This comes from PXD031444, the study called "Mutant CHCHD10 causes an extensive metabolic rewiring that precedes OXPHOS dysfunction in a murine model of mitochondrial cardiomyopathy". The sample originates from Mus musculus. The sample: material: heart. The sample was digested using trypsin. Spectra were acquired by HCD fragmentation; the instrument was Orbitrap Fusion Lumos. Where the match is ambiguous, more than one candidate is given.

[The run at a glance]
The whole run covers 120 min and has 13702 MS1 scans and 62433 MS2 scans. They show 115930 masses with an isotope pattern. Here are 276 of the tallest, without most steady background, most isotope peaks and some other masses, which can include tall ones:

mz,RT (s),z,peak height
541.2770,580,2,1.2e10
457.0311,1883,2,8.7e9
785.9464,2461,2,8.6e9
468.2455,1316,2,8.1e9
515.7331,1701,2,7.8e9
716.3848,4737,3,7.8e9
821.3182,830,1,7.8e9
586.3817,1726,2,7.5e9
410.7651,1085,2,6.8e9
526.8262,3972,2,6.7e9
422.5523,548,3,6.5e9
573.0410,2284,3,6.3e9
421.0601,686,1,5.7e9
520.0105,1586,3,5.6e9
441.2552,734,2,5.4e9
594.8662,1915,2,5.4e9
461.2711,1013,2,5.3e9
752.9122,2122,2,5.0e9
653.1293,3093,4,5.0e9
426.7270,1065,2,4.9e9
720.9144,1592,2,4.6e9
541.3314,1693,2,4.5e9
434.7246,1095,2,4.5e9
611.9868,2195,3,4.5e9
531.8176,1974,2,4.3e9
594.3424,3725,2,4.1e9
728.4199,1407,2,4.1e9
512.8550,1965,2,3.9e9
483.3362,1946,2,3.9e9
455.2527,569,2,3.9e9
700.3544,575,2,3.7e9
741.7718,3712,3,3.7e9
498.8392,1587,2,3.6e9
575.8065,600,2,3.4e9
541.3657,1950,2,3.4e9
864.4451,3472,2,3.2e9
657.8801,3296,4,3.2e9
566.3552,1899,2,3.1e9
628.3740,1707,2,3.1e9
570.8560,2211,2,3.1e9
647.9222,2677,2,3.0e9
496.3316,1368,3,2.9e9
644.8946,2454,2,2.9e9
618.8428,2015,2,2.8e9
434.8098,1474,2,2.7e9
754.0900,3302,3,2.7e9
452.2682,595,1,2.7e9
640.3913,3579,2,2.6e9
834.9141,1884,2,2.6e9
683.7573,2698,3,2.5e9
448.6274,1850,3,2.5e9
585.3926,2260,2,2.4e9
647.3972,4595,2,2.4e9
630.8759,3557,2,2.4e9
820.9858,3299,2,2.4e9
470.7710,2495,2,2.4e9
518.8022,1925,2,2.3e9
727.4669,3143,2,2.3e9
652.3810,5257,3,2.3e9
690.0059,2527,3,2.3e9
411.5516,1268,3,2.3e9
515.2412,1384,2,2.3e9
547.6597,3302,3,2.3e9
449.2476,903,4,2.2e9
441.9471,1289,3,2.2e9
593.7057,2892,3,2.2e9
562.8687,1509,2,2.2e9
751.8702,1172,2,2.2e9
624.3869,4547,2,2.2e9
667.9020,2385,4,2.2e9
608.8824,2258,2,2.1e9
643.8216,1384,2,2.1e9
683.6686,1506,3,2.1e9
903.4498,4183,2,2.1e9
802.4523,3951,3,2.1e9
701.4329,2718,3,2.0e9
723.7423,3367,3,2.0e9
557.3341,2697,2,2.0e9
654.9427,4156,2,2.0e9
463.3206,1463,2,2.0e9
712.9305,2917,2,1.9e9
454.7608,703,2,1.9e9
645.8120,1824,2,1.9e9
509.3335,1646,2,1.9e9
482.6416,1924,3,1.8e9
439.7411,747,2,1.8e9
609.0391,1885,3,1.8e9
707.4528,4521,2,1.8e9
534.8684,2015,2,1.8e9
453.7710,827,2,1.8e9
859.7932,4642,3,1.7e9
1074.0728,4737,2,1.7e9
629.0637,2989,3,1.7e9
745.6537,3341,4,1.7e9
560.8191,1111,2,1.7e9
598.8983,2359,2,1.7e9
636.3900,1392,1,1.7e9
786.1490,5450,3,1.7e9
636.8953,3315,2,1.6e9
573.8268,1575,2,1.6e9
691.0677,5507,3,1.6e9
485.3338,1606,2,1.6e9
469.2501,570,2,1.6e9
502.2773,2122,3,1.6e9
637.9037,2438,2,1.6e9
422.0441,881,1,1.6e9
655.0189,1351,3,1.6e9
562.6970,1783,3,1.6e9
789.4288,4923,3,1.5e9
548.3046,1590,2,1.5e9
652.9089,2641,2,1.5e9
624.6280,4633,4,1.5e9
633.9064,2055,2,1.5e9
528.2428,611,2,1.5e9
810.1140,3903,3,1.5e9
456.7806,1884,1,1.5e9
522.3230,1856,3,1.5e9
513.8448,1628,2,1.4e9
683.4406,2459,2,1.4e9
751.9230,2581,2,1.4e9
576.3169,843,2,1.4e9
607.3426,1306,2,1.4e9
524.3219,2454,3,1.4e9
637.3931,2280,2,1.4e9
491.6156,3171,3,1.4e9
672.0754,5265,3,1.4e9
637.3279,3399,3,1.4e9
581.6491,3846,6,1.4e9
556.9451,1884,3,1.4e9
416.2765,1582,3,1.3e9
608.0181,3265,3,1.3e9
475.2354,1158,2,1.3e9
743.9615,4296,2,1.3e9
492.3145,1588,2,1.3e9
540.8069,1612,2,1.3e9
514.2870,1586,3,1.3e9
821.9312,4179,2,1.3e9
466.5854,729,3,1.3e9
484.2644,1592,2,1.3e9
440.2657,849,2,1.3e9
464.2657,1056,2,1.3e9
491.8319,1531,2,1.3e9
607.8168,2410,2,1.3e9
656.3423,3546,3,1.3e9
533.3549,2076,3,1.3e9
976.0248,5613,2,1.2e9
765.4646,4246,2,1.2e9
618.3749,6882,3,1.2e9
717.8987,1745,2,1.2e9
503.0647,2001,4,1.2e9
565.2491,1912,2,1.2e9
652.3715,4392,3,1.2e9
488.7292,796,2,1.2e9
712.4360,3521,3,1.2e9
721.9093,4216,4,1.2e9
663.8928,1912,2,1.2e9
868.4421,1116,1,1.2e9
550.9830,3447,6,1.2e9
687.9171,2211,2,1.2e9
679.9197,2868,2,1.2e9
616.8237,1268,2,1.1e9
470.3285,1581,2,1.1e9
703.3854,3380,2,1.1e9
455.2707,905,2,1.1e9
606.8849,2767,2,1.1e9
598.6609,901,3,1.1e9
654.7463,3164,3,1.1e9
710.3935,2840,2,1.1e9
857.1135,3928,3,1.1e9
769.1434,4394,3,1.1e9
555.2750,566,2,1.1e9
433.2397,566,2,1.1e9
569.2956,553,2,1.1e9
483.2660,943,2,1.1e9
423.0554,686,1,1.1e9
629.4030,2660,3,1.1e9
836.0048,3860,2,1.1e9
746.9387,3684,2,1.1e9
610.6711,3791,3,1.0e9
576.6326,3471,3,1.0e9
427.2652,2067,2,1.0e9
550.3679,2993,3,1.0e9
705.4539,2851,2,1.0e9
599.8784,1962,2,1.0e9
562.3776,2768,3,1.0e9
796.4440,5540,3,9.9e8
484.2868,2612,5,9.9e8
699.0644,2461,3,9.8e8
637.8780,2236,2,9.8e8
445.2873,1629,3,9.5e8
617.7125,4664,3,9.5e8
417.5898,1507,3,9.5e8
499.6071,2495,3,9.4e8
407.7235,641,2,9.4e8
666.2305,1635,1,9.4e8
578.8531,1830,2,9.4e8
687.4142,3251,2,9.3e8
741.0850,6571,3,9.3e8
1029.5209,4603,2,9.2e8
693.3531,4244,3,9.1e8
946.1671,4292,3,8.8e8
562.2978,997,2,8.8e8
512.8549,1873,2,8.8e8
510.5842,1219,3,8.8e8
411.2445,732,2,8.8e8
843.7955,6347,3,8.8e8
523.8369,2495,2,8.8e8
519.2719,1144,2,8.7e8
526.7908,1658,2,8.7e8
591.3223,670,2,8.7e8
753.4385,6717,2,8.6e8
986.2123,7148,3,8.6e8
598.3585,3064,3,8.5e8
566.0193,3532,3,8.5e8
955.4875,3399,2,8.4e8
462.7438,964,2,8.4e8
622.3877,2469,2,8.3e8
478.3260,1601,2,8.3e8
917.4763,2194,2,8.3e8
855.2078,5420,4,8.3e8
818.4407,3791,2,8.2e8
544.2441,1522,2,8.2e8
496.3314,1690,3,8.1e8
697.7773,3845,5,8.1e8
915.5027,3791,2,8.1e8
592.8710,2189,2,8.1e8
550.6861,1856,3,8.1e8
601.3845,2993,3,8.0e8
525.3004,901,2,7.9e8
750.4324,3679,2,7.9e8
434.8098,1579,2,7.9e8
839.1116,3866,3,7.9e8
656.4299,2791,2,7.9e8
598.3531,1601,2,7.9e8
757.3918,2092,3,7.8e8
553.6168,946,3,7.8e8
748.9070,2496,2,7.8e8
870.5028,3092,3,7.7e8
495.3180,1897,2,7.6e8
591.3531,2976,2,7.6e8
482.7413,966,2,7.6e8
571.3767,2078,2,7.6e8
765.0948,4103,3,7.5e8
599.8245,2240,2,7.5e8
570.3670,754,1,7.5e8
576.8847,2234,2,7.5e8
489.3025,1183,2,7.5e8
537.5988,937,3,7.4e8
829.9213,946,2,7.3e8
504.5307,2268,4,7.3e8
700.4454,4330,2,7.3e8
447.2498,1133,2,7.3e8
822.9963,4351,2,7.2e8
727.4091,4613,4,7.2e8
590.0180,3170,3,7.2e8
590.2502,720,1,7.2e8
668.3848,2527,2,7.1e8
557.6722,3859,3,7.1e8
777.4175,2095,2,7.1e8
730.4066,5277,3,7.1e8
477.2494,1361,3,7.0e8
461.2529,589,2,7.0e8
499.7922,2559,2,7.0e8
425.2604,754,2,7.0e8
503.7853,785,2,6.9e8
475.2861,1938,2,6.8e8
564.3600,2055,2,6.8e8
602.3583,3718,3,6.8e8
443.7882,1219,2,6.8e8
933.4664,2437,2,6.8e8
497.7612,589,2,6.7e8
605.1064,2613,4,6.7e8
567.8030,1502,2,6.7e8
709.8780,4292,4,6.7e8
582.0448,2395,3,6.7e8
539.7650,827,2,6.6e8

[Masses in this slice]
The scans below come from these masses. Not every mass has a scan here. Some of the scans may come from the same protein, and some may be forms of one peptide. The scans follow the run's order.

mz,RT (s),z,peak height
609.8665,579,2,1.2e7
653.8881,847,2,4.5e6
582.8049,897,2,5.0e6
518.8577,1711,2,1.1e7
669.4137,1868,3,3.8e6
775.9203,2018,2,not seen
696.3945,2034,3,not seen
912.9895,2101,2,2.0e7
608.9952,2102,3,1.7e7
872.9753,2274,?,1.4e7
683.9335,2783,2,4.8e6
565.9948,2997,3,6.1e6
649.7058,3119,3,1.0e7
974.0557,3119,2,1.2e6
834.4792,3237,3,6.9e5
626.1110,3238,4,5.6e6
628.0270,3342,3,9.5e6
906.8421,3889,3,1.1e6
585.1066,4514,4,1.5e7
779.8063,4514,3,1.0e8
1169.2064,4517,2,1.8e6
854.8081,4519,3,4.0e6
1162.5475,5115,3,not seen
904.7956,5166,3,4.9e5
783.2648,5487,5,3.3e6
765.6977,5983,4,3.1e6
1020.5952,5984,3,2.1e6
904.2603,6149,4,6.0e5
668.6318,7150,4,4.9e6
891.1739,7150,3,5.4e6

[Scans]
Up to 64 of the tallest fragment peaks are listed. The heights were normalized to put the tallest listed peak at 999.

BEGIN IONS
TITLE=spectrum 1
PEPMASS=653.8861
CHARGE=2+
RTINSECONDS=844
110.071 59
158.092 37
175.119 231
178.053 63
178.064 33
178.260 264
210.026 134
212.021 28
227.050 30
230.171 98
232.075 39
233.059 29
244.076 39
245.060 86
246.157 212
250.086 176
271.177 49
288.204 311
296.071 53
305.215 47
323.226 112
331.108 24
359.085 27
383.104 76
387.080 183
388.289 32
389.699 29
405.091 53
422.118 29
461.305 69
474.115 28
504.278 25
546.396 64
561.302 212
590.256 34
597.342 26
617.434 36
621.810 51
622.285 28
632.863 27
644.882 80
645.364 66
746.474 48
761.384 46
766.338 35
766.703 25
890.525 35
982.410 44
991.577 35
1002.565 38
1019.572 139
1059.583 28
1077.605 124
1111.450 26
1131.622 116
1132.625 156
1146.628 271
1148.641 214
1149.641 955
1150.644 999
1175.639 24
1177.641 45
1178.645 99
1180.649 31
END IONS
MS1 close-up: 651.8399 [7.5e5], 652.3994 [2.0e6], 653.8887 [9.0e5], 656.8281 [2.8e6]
Ions assigned:
y1-NH3+: 158.092
y1+: 175.119
y2-NH3+: 271.177
y2+: 288.204
whole tag: 305.215
y4+: 504.278
b2+: 546.396
y5+: 561.302
y8++: 597.342
b3+: 617.434
prec-H2O++: 644.882
prec-NH3++: 645.364
b4+: 746.474
y7+: 761.384
b6+: 890.525
a7+: 991.577
b7+: 1019.572
Top candidate: LK[TMTpro]AEGSEIR, probability 99%

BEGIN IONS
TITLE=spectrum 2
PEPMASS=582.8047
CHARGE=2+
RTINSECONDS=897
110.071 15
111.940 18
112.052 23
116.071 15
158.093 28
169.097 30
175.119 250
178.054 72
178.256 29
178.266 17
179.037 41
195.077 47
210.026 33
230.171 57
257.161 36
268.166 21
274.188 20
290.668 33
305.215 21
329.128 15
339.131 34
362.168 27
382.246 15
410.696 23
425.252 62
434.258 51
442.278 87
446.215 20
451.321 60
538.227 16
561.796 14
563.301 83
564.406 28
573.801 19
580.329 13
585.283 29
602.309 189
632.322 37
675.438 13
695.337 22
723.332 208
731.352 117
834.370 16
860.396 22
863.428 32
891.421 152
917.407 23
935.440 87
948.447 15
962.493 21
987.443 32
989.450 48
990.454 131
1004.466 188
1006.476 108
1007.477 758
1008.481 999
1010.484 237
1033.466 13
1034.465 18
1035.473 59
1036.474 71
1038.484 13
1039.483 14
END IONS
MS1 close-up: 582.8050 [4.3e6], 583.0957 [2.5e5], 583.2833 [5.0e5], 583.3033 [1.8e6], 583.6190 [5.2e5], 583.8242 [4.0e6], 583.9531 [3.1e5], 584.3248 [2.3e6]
Ions assigned:
y1-NH3+: 158.093
y1+: 175.119
y2-NH3+: 257.161
internal-PAV: 268.166
y2+: 274.188
whole tag: 305.215
internal-C[Carbamidomethyl]PA: 329.128
y4-NH3+: 425.252
b1+: 434.258
y4+: 442.278
b2+: 563.301
prec-H2O++: 573.801
y5-NH3+: 585.283
y5+: 602.309
a3+: 695.337
b3+: 723.332
y6+: 731.352
a5+: 863.428
b5+: 891.421
Top candidate: [TMTpro]-EEC[Carbamidomethyl]PAVR, probability 99%

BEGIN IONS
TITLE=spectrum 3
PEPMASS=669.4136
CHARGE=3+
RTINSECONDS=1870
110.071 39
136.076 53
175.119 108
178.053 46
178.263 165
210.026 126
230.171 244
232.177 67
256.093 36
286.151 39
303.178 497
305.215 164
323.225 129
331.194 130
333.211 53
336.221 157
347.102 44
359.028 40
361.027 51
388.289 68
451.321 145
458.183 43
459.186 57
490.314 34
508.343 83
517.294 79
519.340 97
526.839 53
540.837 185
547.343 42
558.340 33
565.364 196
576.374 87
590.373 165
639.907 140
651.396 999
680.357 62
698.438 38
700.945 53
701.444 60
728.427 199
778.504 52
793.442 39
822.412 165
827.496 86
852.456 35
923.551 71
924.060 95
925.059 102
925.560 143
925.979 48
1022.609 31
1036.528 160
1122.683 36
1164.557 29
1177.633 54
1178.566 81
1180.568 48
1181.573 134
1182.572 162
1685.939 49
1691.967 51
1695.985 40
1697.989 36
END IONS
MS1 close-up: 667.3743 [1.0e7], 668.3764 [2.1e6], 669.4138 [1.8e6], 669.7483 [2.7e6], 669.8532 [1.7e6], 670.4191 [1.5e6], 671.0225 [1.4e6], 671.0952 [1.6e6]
Ions assigned:
immonium Y: 136.076
whole tag: 305.215
y1+: 451.321
b4++: 490.314
y2+: 508.343
b5++: 540.837
y3+: 565.364
b6++: 590.373
b7++: 639.907
y4+: 728.427
y5+: 827.496
Top candidate: [TMTpro]-K[TMTpro]QGGTVVYGGK[TMTpro], probability 99%

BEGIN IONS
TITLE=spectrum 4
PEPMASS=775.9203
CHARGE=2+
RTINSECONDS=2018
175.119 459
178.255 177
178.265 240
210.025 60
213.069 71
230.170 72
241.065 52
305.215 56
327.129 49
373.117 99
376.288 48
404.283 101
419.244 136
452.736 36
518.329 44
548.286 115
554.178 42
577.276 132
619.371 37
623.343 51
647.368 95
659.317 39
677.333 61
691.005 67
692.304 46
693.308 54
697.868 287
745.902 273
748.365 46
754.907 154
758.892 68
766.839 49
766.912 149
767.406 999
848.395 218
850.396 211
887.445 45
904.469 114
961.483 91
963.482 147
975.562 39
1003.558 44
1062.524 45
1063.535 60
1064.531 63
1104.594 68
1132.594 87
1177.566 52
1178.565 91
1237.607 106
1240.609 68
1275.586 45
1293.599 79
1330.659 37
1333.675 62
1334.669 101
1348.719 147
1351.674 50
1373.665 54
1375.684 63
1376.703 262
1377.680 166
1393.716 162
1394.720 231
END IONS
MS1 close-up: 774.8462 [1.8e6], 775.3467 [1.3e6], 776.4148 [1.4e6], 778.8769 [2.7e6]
Ions assigned:
y1+: 175.119
whole tag: 305.215
a1+: 376.288
b1+: 404.283
y3+: 419.244
y7++: 452.736
b2+: 518.329
y4+: 548.286
a3+: 619.371
b8++: 623.343
b3+: 647.368
y5-H2O+: 659.317
y5+: 677.333
prec-H2O++: 766.912
prec-NH3++: 767.406
y7-NH3+: 887.445
y7+: 904.469
a6+: 975.562
b6+: 1003.558
a7+: 1104.594
b7+: 1132.594
Top candidate: [TMTpro]-VNEAREELMR, probability 99%

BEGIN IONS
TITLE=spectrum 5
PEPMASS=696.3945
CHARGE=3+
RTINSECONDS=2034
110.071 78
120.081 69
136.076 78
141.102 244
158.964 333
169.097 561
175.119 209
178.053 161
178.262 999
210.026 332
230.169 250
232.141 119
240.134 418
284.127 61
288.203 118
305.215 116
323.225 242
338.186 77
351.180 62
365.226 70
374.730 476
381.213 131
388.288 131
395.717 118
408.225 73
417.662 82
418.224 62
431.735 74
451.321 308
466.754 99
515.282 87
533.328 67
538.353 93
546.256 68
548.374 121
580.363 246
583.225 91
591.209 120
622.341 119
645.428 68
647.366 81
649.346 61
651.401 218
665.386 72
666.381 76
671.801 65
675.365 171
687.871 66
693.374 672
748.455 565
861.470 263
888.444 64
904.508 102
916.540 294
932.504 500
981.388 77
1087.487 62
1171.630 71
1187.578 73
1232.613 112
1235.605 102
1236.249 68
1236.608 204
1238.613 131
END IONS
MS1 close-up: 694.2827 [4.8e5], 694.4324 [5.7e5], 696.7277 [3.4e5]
Ions assigned:
internal-APA: 240.134
whole tag: 305.215
y4++: 374.730
internal-PAAPA: 408.225
y1+: 451.321
y2+: 580.363
b3+: 622.341
y3+: 651.401
b4-H2O+: 675.365
b4+: 693.374
y4+: 748.455
b6+: 861.470
a7+: 904.508
y6+: 916.540
b7+: 932.504
b10+: 1171.630
Top candidate: [TMTpro]-SETAPAAPAAPAPAEK[TMTpro], probability 99%

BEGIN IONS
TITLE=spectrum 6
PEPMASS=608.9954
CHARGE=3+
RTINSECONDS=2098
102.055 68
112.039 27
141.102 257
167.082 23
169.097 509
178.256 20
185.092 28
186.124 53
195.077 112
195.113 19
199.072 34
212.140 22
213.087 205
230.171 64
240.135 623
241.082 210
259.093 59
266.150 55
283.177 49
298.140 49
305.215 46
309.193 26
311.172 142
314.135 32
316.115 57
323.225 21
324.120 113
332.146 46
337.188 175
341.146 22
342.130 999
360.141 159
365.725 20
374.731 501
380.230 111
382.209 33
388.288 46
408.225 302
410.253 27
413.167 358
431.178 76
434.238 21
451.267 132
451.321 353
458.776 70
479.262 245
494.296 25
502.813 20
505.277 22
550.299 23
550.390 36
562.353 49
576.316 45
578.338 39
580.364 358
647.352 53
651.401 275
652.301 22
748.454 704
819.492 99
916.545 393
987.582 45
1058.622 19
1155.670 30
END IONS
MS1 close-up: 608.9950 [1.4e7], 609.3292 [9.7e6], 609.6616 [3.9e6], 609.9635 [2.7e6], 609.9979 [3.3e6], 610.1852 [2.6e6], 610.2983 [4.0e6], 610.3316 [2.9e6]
Compared with scan 5, the neutral mass is about 262.20 Da lighter. Recurring here: that scan's y1+, y2+, y3+, y4+, y4++ and y6+. Moved by the same mass: that scan's b3+ to 360.141, b4+ to 431.178.
Ions assigned:
a1+: 102.055
internal-AP-CO: 141.102
internal-AP: 169.097
internal-APA: 240.135
b2-H2O+: 241.082
b2+: 259.093
internal-PAP: 266.150
internal-PAE: 298.140
whole tag: 305.215
internal-APAA: 311.172
a3+: 332.146
internal-PAAP: 337.188
b3-H2O+: 342.130
b3+: 360.141
y4-H2O++: 365.725
y4++: 374.731
internal-PAAPA: 408.225
y5++: 410.253
b4-H2O+: 413.167
b4+: 431.178
y1+: 451.321
y6++: 458.776
internal-PAAPAA: 479.262
y7++: 494.296
internal-PAAPAP: 505.277
y2-H2O+: 562.353
y9++: 578.338
y2+: 580.364
y3+: 651.401
b7-H2O+: 652.301
y4+: 748.454
y5+: 819.492
y6+: 916.545
y7+: 987.582
y8+: 1058.622
y9+: 1155.670
Top candidate: [Acetyl]-SETAPAAPAAPAPAEK[TMTpro], probability 99%

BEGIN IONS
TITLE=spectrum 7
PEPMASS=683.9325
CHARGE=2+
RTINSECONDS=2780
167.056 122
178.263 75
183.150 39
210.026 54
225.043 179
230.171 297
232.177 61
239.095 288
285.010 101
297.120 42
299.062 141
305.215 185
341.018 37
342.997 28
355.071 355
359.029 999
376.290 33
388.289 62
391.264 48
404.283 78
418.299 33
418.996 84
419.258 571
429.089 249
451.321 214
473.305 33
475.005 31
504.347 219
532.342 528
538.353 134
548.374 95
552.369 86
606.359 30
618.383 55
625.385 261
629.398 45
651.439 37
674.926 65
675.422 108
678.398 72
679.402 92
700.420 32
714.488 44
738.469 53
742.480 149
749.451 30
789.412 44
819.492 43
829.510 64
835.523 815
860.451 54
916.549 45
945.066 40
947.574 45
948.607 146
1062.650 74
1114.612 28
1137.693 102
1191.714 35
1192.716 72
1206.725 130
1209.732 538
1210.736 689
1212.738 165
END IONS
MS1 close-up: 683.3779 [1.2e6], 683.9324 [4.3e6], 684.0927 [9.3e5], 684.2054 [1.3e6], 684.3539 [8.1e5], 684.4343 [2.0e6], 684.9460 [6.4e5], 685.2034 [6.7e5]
Ions assigned:
whole tag: 305.215
a1+: 391.264
b1+: 419.258
y1+: 451.321
a2+: 504.347
b2+: 532.342
y2+: 538.353
y3+: 625.385
b3+: 629.398
prec-H2O++: 674.926
prec-NH3++: 675.422
a4+: 714.488
y4+: 738.469
b4+: 742.480
b5+: 829.510
y5+: 835.523
b6+: 916.549
y6+: 948.607
Top candidate: [TMTpro]-NLPLSSK[TMTpro], probability 99%

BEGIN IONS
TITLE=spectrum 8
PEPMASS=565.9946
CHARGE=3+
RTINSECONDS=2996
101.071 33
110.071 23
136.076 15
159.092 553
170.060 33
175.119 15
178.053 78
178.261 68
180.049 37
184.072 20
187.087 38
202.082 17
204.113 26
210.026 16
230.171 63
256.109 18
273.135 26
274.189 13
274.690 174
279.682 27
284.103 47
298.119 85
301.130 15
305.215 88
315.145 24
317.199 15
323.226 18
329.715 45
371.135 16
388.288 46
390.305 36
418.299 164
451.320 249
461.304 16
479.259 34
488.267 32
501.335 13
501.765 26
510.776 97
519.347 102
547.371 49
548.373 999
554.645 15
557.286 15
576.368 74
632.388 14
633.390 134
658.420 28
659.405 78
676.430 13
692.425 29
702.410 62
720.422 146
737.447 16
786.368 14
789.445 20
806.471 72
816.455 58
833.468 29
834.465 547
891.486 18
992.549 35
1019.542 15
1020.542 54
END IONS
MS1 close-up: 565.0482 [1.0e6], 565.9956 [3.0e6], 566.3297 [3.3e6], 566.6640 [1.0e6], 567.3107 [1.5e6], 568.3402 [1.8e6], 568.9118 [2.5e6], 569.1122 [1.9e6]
Ions assigned:
immonium Q: 101.071
immonium W: 159.092
internal-SN-H2O: 184.072
internal-SN: 202.082
internal-NW-CO: 273.135
y2++: 274.690
internal-NW: 301.130
whole tag: 305.215
internal-WQ: 315.145
a1+: 390.305
b1+: 418.299
y1+: 451.320
b2-H2O+: 501.335
b2+: 519.347
y2+: 548.373
b3+: 576.368
b4+: 633.390
y3-H2O+: 658.420
y3-NH3+: 659.405
y3+: 676.430
a5+: 692.425
b5-H2O+: 702.410
b5+: 720.422
a6+: 806.471
b6-H2O+: 816.455
b6+: 834.465
a7+: 992.549
b7+: 1020.542
Top candidate: [TMTpro]-LTGGSNWQPK[TMTpro], probability 99%

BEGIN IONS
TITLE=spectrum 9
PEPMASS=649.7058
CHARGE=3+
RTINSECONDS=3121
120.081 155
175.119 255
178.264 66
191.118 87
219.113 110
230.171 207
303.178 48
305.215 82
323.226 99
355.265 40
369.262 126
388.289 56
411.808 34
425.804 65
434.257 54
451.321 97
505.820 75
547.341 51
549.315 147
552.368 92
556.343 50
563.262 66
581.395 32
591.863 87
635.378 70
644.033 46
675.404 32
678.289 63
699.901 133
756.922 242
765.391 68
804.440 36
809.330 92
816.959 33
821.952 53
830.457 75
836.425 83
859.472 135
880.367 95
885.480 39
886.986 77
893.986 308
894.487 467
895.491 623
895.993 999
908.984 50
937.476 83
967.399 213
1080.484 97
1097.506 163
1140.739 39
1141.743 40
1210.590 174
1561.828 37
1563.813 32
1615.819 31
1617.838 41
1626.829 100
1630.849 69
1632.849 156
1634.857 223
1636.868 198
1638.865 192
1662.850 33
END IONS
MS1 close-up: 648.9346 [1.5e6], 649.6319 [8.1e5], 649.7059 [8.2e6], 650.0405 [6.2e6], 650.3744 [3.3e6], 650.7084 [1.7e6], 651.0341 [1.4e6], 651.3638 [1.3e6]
Ions assigned:
immonium F: 120.081
y1+: 175.119
whole tag: 305.215
b1++: 369.262
b2++: 425.804
b3++: 505.820
b4-H2O++: 547.341
y4+: 549.315
b4++: 556.343
b5++: 591.863
b6++: 635.378
prec-NH3+++: 644.033
b7++: 699.901
b8++: 756.922
y6+: 765.391
b9++: 830.457
y7+: 836.425
y8+: 937.476
y9-NH3+: 1080.484
y9+: 1097.506
y10+: 1210.590
Top candidate: [TMTpro]-K[TMTpro]IC[Carbamidomethyl]TASENFLR, probability 99%

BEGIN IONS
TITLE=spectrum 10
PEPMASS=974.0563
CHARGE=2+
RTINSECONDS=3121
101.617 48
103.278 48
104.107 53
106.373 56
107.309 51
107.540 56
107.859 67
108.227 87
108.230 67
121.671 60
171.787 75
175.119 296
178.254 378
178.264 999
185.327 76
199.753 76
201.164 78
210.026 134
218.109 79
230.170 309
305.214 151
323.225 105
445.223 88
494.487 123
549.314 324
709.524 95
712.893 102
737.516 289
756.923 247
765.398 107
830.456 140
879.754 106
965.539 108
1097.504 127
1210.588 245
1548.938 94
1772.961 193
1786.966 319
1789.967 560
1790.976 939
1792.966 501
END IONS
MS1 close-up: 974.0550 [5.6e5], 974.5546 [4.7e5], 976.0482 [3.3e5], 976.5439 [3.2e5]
Same neutral mass as scan 9, in a different charge state and at about the same time. Shared peaks include scan 9's b8++, b9++, y1+, y4+, y9+ and y10+.
Ions assigned:
y1+: 175.119
whole tag: 305.214
y4+: 549.314
a1+: 709.524
b1+: 737.516
b8++: 756.923
b9++: 830.456
prec-NH3++: 965.539
y9+: 1097.504
y10+: 1210.588
Top candidate: [TMTpro]-K[TMTpro]IC[Carbamidomethyl]TASENFLR, probability 99%

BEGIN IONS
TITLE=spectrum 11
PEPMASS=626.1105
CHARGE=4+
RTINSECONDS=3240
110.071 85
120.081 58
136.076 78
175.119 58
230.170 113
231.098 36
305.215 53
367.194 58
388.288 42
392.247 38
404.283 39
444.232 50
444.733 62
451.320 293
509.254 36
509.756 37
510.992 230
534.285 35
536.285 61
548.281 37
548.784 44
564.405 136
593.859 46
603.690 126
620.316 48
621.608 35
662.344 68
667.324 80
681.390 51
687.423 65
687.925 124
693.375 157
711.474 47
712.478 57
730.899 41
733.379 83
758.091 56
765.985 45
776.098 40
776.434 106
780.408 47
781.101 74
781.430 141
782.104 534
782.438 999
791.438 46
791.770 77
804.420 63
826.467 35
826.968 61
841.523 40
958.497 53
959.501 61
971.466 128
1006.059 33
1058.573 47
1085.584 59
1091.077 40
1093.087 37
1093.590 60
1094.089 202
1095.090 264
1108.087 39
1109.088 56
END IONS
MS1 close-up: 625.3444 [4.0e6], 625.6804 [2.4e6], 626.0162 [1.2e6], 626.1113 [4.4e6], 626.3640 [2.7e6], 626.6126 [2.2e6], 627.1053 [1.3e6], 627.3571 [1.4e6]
Ions assigned:
immonium F: 120.081
immonium Y: 136.076
y1+: 175.119
whole tag: 305.215
b1+: 392.247
y8+++: 510.992
y10+++: 603.690
prec-H2O++++: 621.608
b4+: 693.375
b8++: 730.899
y8++: 765.985
b13+++: 776.434
y4+: 841.523
b6+: 971.466
y12++: 1006.059
Top candidate: [TMTpro]-SVSDYDGK[TMTpro]LSSFK[TMTpro]R, probability 99%
Probably mixed in: [TMTpro]-DNAGAATEEFIK[TMTpro] [z=3] - y1+ 451.320, b2+ 534.285, y2+ 564.405, b4+ 662.344, y3+ 711.474, b5+ 733.379, b6+ 804.420

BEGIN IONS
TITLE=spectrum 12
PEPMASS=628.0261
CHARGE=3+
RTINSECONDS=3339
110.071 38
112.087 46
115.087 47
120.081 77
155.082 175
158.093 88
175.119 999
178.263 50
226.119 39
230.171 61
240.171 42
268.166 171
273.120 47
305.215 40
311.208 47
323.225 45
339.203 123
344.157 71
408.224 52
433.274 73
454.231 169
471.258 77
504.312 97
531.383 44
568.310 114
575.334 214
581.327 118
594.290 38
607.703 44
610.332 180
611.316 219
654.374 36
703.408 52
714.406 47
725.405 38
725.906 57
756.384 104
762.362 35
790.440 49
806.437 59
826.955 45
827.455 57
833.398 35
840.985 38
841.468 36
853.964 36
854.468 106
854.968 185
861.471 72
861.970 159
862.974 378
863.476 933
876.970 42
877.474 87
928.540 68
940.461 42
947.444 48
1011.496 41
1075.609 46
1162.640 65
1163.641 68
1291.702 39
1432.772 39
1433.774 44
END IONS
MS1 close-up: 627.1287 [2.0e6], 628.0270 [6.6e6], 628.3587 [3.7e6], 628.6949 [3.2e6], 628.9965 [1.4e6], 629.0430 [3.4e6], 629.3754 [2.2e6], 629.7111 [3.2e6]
Ions assigned:
immonium R-NH3: 112.087
immonium F: 120.081
y1-NH3+: 158.093
y1+: 175.119
whole tag: 305.215
b1+: 433.274
b2+: 504.312
y5+: 575.334
y10-H2O++: 581.327
b9++: 654.374
b4+: 703.408
y6-NH3+: 714.406
y13++: 725.405
y13++ isotope: 725.906
b5+: 790.440
y8-NH3+: 928.540
y9-NH3+: 1075.609
y10-NH3+: 1162.640
y10-NH3+ isotope: 1163.641
y13-NH3+: 1432.772
y13-NH3+ isotope: 1433.774
Top candidate: [TMTpro]-QAAQSFTLRPVGFR, probability 90%

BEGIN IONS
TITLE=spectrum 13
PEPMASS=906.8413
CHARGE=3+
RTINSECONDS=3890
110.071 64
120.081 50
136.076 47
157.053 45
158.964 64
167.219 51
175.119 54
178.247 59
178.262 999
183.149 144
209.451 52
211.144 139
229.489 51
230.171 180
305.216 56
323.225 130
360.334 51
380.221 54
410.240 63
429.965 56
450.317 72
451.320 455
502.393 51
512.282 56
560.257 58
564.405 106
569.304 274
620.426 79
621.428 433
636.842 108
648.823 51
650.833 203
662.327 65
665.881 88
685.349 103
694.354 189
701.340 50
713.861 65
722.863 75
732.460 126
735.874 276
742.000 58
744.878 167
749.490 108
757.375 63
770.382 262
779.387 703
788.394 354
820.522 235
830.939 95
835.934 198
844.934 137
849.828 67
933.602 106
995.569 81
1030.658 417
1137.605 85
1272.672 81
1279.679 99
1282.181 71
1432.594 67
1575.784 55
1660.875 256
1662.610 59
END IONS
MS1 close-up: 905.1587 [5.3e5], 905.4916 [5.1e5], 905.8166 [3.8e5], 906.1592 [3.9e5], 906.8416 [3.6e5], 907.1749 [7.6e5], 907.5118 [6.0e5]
Ions assigned:
immonium Y: 136.076
internal-LP-CO: 183.149
internal-LP: 211.144
whole tag: 305.216
internal-PLAQ: 410.240
y1+: 451.320
b6++: 512.282
y2+: 564.405
b7++: 569.304
y3+: 621.428
b8++: 650.833
b9-H2O++: 685.349
b9++: 694.354
y4-NH3+: 732.460
b10-H2O++: 735.874
b10++: 744.878
y4+: 749.490
b11-H2O++: 779.387
b11++: 788.394
y5+: 820.522
b12-H2O++: 835.934
b12++: 844.934
y6+: 933.602
y7+: 1030.658
b7+: 1137.605
b11+: 1575.784
Top candidate: [TMTpro]-RSTC[Carbamidomethyl]TINYSTSLPLAQGIK[TMTpro], probability 99%

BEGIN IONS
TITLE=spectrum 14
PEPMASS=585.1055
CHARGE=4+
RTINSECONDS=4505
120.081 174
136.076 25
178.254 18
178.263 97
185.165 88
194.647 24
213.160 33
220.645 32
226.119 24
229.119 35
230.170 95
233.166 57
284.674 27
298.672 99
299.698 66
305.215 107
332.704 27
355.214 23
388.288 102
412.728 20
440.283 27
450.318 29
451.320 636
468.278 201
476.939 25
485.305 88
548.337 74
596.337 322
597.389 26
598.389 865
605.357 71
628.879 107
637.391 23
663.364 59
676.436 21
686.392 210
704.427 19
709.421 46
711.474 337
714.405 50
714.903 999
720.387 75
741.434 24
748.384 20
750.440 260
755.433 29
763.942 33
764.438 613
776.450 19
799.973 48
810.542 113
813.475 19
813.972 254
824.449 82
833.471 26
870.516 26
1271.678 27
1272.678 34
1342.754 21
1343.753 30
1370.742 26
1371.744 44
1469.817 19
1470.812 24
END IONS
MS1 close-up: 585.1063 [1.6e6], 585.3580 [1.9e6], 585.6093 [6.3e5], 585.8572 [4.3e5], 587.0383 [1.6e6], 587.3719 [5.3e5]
Ions assigned:
immonium F: 120.081
immonium Y: 136.076
internal-VL-CO: 185.165
internal-VL: 213.160
internal-LD: 229.119
y2++: 299.698
whole tag: 305.215
a1+: 440.283
y1+: 451.320
b1+: 468.278
internal-DK[TMTpro]: 548.337
b2+: 596.337
y2+: 598.389
internal-K[TMTpro]DG: 605.357
b5++: 628.879
internal-DK[TMTpro]D: 663.364
b6++: 686.392
internal-K[TMTpro]DGV: 704.427
b3+: 709.421
y3+: 711.474
b7++: 714.903
internal-DK[TMTpro]DG: 720.387
b8-H2O++: 755.433
b8++: 764.438
internal-LDK[TMTpro]D: 776.450
y4+: 810.542
b9++: 813.972
b4+: 824.449
b10++: 870.516
Top candidate: [TMTpro]-YQLDK[TMTpro]DGVVLFK[TMTpro], probability 99%

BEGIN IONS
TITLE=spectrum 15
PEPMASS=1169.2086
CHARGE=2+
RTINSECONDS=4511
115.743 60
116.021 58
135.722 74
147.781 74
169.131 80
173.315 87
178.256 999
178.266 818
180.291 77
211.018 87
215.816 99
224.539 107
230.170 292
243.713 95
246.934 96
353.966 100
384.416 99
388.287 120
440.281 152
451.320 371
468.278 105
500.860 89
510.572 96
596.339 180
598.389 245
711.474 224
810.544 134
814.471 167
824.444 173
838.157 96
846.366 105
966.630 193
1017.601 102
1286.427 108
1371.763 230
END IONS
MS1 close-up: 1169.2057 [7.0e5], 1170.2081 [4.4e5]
The same neutral mass as scan 14, in a different charge state and at about the same time. Shared peaks include that scan's b1+, b2+, b4+, y1+, y2+, y3+ and y4+.
Ions assigned:
a1+: 440.281
y1+: 451.320
b1+: 468.278
b2+: 596.339
y2+: 598.389
y3+: 711.474
y4+: 810.544
b4+: 824.444
y6+: 966.630
Top candidate: [TMTpro]-YQLDK[TMTpro]DGVVLFK[TMTpro], probability 99%

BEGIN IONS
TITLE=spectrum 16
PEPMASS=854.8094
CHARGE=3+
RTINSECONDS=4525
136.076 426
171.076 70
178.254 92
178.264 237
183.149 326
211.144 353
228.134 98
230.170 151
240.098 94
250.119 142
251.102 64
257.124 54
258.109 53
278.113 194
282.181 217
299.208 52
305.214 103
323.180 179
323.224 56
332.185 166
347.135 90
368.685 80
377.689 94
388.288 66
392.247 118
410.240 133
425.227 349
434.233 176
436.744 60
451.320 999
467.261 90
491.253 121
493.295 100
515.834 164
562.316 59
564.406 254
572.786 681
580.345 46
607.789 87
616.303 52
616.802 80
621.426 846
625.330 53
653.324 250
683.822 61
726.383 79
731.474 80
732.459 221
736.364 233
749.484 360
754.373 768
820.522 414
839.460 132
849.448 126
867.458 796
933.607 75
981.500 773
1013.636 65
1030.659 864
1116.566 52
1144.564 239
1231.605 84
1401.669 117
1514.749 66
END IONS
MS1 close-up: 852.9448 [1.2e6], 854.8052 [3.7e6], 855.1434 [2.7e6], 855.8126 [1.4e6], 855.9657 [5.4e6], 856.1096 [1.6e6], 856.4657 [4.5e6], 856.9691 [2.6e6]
Compared with scan 13, the neutral mass is about 156.10 Da lighter. The peaks in common include scan 13's y1+, y2+, y3+, y4+, y5+, y6+ and y7+. Moved by the same mass: that scan's b7+ to 981.500 (b6+ here).
Ions assigned:
immonium Y: 136.076
internal-LP-CO: 183.149
internal-LP: 211.144
internal-IN: 228.134
internal-NY-CO: 250.119
internal-YS: 251.102
internal-AQG: 257.124
internal-NY: 278.113
internal-PLA: 282.181
whole tag: 305.214
b1+: 392.247
internal-PLAQ: 410.240
y1+: 451.320
internal-PLAQG: 467.261
b2+: 493.295
y7++: 515.834
y2+: 564.406
internal-PLAQGI: 580.345
y3+: 621.426
a3+: 625.330
b3+: 653.324
a4+: 726.383
y4-H2O+: 731.474
y4-NH3+: 732.459
b4-H2O+: 736.364
y4+: 749.484
b4+: 754.373
y5+: 820.522
a5+: 839.460
b5-H2O+: 849.448
b5+: 867.458
y6+: 933.607
b6+: 981.500
y7-NH3+: 1013.636
y7+: 1030.659
a7+: 1116.566
b7+: 1144.564
b8+: 1231.605
b10-H2O+: 1401.669
b11-H2O+: 1514.749
Top candidate: [TMTpro]-STC[Carbamidomethyl]TINYSTSLPLAQGIK[TMTpro], probability 99%

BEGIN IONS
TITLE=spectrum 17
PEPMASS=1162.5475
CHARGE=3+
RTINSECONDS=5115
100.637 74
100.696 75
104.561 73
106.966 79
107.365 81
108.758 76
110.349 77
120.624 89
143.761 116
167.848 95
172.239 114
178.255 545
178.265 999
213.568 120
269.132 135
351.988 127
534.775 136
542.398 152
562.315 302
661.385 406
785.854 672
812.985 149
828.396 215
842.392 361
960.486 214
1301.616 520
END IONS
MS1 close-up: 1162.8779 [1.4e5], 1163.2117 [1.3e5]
Ions assigned:
b2+: 562.315
b3+: 661.385
b11++: 785.854
b12++: 842.392
y9+: 960.486
y12+: 1301.616
Top candidate: [TMTpro]-QEVPHDGPMC[Carbamidomethyl]DLLWSDPEDTTGWGVSPR, probability 60%

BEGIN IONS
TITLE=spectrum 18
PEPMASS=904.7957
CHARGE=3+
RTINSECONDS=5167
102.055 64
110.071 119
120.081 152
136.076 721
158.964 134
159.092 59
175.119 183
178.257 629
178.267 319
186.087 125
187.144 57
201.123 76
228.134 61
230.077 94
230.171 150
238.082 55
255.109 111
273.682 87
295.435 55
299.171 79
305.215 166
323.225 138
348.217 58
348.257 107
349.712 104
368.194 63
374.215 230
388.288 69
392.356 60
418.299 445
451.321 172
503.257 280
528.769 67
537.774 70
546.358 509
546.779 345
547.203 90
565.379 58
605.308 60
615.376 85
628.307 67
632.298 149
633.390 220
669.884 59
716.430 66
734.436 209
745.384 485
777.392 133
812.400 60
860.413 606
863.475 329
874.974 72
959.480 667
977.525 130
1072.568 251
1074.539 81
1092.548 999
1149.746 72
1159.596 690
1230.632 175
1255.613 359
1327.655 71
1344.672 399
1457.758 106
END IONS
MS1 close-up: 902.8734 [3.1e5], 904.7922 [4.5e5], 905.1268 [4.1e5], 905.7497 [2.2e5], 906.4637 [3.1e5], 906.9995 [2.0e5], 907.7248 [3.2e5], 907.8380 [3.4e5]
Ions assigned:
immonium E: 102.055
immonium Y: 136.076
y1+: 175.119
internal-NA: 186.087
internal-SL: 201.123
internal-IN: 228.134
internal-ND: 230.077
internal-INA: 299.171
whole tag: 305.215
y3+: 374.215
b1+: 418.299
y4+: 503.257
b2+: 546.358
b3-H2O+: 615.376
y5+: 632.298
b3+: 633.390
b4-H2O+: 716.430
b4+: 734.436
y6+: 745.384
y7+: 860.413
b5+: 863.475
y8+: 959.480
b6+: 977.525
y9+: 1072.568
b7-H2O+: 1074.539
b7+: 1092.548
y10+: 1159.596
y11+: 1230.632
b8+: 1255.613
y12-NH3+: 1327.655
y12+: 1344.672
y13+: 1457.758
Top candidate: [TMTpro]-LQSTENDYINASLVDIEEAQR, probability 99%

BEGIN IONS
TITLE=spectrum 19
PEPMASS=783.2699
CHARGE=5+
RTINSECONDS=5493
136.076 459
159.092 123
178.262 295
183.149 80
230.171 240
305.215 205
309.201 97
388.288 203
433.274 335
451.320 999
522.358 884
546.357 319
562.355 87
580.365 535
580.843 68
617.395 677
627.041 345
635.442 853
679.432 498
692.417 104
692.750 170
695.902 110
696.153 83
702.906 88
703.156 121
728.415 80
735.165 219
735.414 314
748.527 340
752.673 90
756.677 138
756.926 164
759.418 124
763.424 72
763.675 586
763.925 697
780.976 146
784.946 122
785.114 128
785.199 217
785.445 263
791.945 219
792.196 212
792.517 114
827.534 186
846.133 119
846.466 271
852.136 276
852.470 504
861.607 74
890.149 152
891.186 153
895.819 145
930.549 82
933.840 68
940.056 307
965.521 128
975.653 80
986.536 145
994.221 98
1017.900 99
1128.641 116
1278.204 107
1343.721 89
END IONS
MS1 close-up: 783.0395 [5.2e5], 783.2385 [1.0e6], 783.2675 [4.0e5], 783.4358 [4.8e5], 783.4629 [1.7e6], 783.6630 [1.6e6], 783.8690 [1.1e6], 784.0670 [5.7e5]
Ions assigned:
immonium Y: 136.076
immonium W: 159.092
whole tag: 305.215
b1+: 433.274
y1+: 451.320
y2+: 522.358
b2+: 546.357
b3+: 617.395
y3+: 635.442
y4+: 748.527
b8++: 780.976
b5+: 827.534
y5+: 861.607
b15+++: 891.186
b11++: 930.549
y6+: 975.653
b18+++: 1017.900
b7+: 1128.641
Top candidate: [TMTpro]-QLAPIWDK[TMTpro]LGETYK[TMTpro]DHENIIIAK[TMTpro], probability 90%

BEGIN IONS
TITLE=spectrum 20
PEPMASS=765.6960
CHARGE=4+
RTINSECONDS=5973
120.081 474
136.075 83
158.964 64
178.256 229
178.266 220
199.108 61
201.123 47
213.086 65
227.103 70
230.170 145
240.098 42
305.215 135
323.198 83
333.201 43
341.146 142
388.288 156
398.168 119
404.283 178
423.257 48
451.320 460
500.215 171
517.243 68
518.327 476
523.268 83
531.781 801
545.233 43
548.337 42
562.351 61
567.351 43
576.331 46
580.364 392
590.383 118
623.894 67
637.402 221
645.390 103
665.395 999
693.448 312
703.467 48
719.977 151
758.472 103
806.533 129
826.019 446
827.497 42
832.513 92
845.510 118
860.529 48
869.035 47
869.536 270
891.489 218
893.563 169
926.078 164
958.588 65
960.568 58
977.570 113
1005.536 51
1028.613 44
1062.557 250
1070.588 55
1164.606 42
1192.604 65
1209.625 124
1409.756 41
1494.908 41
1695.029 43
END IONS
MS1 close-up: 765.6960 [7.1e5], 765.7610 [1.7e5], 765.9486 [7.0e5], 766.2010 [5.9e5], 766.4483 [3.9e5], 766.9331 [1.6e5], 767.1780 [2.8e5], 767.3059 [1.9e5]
Ions assigned:
immonium F: 120.081
internal-PE-CO: 199.108
internal-LS: 201.123
internal-PD: 213.086
internal-PE: 227.103
whole tag: 305.215
internal-PEN: 341.146
internal-PENG: 398.168
b1+: 404.283
y1+: 451.320
b2+: 518.327
internal-PENGF: 545.233
internal-DK[TMTpro]: 548.337
y2-H2O+: 562.351
y2+: 580.364
a3+: 637.402
internal-PDK[TMTpro]: 645.390
b3+: 665.395
y3+: 693.448
y7++: 719.977
internal-PDK[TMTpro]L: 758.472
y4+: 806.533
y9++: 826.019
internal-PDK[TMTpro]LS: 845.510
y10-H2O++: 860.529
y10++: 869.536
b5+: 891.489
y5+: 893.563
y11++: 926.078
internal-PDK[TMTpro]LSL: 958.588
b6+: 1005.536
b7+: 1062.557
b8-NH3+: 1192.604
b8+: 1209.625
Top candidate: [TMTpro]-VNFPENGFLSPDK[TMTpro]LSLLEK[TMTpro], probability 99%

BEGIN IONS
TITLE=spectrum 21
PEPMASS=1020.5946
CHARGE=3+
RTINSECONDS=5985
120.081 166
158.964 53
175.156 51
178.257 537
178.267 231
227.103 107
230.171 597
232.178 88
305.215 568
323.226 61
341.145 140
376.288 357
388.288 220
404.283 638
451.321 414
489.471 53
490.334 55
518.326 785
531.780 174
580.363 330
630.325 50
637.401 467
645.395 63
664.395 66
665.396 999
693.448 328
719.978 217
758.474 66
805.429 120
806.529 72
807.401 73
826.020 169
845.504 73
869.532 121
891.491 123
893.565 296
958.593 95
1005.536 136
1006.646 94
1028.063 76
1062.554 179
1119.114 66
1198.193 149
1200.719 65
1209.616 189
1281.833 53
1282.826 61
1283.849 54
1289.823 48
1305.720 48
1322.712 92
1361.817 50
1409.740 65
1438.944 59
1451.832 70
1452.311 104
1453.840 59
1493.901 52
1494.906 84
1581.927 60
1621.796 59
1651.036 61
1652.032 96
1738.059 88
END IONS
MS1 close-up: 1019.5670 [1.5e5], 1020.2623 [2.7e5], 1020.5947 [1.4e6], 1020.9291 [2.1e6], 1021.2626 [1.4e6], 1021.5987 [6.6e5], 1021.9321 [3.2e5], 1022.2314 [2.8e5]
The same neutral mass as scan 20, at another charge and at about the same time. Shared peaks include that scan's y1+, y2+, y3+, y4+, y5+, y7++, y9++ and y10++.
Ions assigned:
immonium F: 120.081
internal-PE: 227.103
whole tag: 305.215
internal-PEN: 341.145
a1+: 376.288
b1+: 404.283
y1+: 451.321
a2+: 490.334
b2+: 518.326
y2+: 580.363
a3+: 637.401
b3+: 665.396
y3+: 693.448
y7++: 719.978
internal-PDK[TMTpro]L: 758.474
y4+: 806.529
y9++: 826.020
internal-PDK[TMTpro]LS: 845.504
y10++: 869.532
b5+: 891.491
y5+: 893.565
internal-PDK[TMTpro]LSL: 958.593
b6+: 1005.536
y6+: 1006.646
b7+: 1062.554
b15-NH3++: 1119.114
y16++: 1198.193
b8+: 1209.616
b9+: 1322.712
b10+: 1409.740
y7+: 1438.944
y9+: 1651.036
y9+ isotope: 1652.032
y10+: 1738.059
Top candidate: [TMTpro]-VNFPENGFLSPDK[TMTpro]LSLLEK[TMTpro], probability 99%

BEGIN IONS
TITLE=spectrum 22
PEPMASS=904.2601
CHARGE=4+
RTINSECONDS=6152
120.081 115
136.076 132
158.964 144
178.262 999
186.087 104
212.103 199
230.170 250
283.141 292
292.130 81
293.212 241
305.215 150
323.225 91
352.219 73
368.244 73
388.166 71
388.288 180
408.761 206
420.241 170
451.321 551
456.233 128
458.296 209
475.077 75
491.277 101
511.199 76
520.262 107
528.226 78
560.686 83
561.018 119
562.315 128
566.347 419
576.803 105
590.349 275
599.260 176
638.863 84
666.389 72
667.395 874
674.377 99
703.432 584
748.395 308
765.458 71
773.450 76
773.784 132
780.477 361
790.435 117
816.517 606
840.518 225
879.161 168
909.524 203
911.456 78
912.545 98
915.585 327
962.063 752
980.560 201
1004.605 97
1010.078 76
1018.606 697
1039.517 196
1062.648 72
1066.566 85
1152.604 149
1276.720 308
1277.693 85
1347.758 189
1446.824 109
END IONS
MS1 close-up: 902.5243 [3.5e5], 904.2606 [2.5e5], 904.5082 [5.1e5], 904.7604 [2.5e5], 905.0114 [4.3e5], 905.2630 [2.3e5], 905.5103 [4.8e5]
Ions assigned:
immonium F: 120.081
internal-AN: 186.087
internal-PN: 212.103
internal-PNA: 283.141
whole tag: 305.215
internal-AMNA: 388.166
b1+: 420.241
y1+: 451.321
b2+: 491.277
internal-PNAMN: 528.226
y2+: 566.347
b3+: 590.349
internal-PNAMNA: 599.260
y3+: 667.395
b4+: 703.432
internal-FANK[TMTpro]: 765.458
y4+: 780.477
internal-NK[TMTpro]QD: 790.435
b5+: 816.517
b10++: 840.518
y5+: 909.524
b6+: 915.585
b12++: 962.063
y6+: 980.560
b13++: 1018.606
b7+: 1062.648
Top candidate: [TMTpro]-DAVLLVFANK[TMTpro]QDLPNAMNAAEITDK[TMTpro], probability 99%

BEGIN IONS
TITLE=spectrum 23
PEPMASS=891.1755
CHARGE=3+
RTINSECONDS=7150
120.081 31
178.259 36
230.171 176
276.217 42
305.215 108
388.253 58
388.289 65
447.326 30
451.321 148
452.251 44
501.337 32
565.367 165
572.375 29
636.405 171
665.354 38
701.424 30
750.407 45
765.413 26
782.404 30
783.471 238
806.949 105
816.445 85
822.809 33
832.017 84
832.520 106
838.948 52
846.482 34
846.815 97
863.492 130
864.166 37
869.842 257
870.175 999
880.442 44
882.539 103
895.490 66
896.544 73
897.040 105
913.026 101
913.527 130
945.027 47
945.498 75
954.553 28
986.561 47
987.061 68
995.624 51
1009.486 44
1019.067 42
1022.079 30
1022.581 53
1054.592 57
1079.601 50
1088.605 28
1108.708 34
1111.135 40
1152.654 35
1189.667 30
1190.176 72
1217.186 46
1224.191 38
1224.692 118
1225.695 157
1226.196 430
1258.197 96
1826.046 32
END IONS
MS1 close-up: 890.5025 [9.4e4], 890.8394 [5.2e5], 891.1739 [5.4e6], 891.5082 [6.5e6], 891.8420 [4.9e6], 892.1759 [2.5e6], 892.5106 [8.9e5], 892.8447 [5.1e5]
Ions assigned:
immonium F: 120.081
whole tag: 305.215
y1+: 451.321
b1+: 452.251
b2-CH4SO+: 501.337
y2+: 565.367
b3-CH4SO+: 572.375
y3+: 636.405
b4+: 765.413
b11++: 782.404
y4+: 783.471
b5-CH4SO+: 816.445
y12++: 832.017
y12++ isotope: 832.520
b12++: 838.948
prec-CH4SO+++: 869.842
b5+: 880.442
y5+: 882.539
b13++: 895.490
y13++: 896.544
y13++ isotope: 897.040
b14++: 945.027
y6+: 995.624
b6+: 1009.486
y7+: 1108.708
Top candidate: [TMTpro]-M[Oxidation]LAEDELRDAVLLVFANK[TMTpro], probability 99%

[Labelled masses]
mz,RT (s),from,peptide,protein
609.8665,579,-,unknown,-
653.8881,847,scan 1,LK[TMTpro]AEGSEIR,P4hb
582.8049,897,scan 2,[TMTpro]-EEC[Carbamidomethyl]PAVR,P4hb
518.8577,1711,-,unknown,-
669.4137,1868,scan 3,[TMTpro]-K[TMTpro]QGGTVVYGGK[TMTpro],Aldh7a1
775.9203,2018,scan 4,[TMTpro]-VNEAREELMR,Arf1 (or a close relative)
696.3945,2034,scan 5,[TMTpro]-SETAPAAPAAPAPAEK[TMTpro],H1-4
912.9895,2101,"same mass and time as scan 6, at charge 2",[Acetyl]-SETAPAAPAAPAPAEK[TMTpro],H1-4
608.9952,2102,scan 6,[Acetyl]-SETAPAAPAAPAPAEK[TMTpro],H1-4
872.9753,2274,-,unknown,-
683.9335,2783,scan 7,[TMTpro]-NLPLSSK[TMTpro],Itgb5
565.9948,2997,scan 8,[TMTpro]-LTGGSNWQPK[TMTpro],Picalm
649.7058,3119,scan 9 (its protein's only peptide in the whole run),[TMTpro]-K[TMTpro]IC[Carbamidomethyl]TASENFLR,Gpm6a (rests on one peptide)
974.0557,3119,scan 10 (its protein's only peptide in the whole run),[TMTpro]-K[TMTpro]IC[Carbamidomethyl]TASENFLR,Gpm6a (rests on one peptide)
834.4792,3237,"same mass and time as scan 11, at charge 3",[TMTpro]-SVSDYDGK[TMTpro]LSSFK[TMTpro]R,P4hb
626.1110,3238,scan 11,[TMTpro]-SVSDYDGK[TMTpro]LSSFK[TMTpro]R,P4hb
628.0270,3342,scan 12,[TMTpro]-QAAQSFTLRPVGFR,Itgb5
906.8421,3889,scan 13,[TMTpro]-RSTC[Carbamidomethyl]TINYSTSLPLAQGIK[TMTpro],Aldh7a1
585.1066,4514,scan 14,[TMTpro]-YQLDK[TMTpro]DGVVLFK[TMTpro],P4hb
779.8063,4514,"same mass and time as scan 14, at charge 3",[TMTpro]-YQLDK[TMTpro]DGVVLFK[TMTpro],P4hb
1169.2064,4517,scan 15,[TMTpro]-YQLDK[TMTpro]DGVVLFK[TMTpro],P4hb
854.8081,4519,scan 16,[TMTpro]-STC[Carbamidomethyl]TINYSTSLPLAQGIK[TMTpro],Aldh7a1
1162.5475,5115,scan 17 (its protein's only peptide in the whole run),[TMTpro]-QEVPHDGPMC[Carbamidomethyl]DLLWSDPEDTTGWGVSPR (uncertain),"Ppp4c, if the peptide is right (rests on one peptide)"
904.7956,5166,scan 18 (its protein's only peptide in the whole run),[TMTpro]-LQSTENDYINASLVDIEEAQR,Ptpn2 (rests on one peptide)
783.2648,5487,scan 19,[TMTpro]-QLAPIWDK[TMTpro]LGETYK[TMTpro]DHENIIIAK[TMTpro],P4hb
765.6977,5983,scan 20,[TMTpro]-VNFPENGFLSPDK[TMTpro]LSLLEK[TMTpro],Dnaja1
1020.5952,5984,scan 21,[TMTpro]-VNFPENGFLSPDK[TMTpro]LSLLEK[TMTpro],Dnaja1
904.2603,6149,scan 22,[TMTpro]-DAVLLVFANK[TMTpro]QDLPNAMNAAEITDK[TMTpro],Arf1 (or a close relative)
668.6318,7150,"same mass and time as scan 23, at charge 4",[TMTpro]-M[Oxidation]LAEDELRDAVLLVFANK[TMTpro],Arf1 (or a close relative)
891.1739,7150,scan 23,[TMTpro]-M[Oxidation]LAEDELRDAVLLVFANK[TMTpro],Arf1 (or a close relative)

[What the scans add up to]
- Scans 1, 2, 11, 14, 15 and 19: 5 peptides of Protein disulfide-isomerase (P4hb, P09103). These scans cover residues 72-80, 198-209, 266-279, 312-318 and 404-426 of its 509 residues.
- Scans 3, 13 and 16: 3 peptides of Alpha-aminoadipic semialdehyde dehydrogenase (Aldh7a1, Q9DBF1). These scans cover residues 390-400 and 519-537 of its 539 residues.
- Scans 4, 22 and 23: 3 peptides of ADP-ribosylation factor 1 (Arf1, P84078). These scans cover residues 100-142 of its 181 residues. Each could also come from a close relative.
- Scans 7 and 12: 2 peptides of Integrin beta-5 (Itgb5, O70309). These scans cover residues 91-97 and 437-450 of its 798 residues.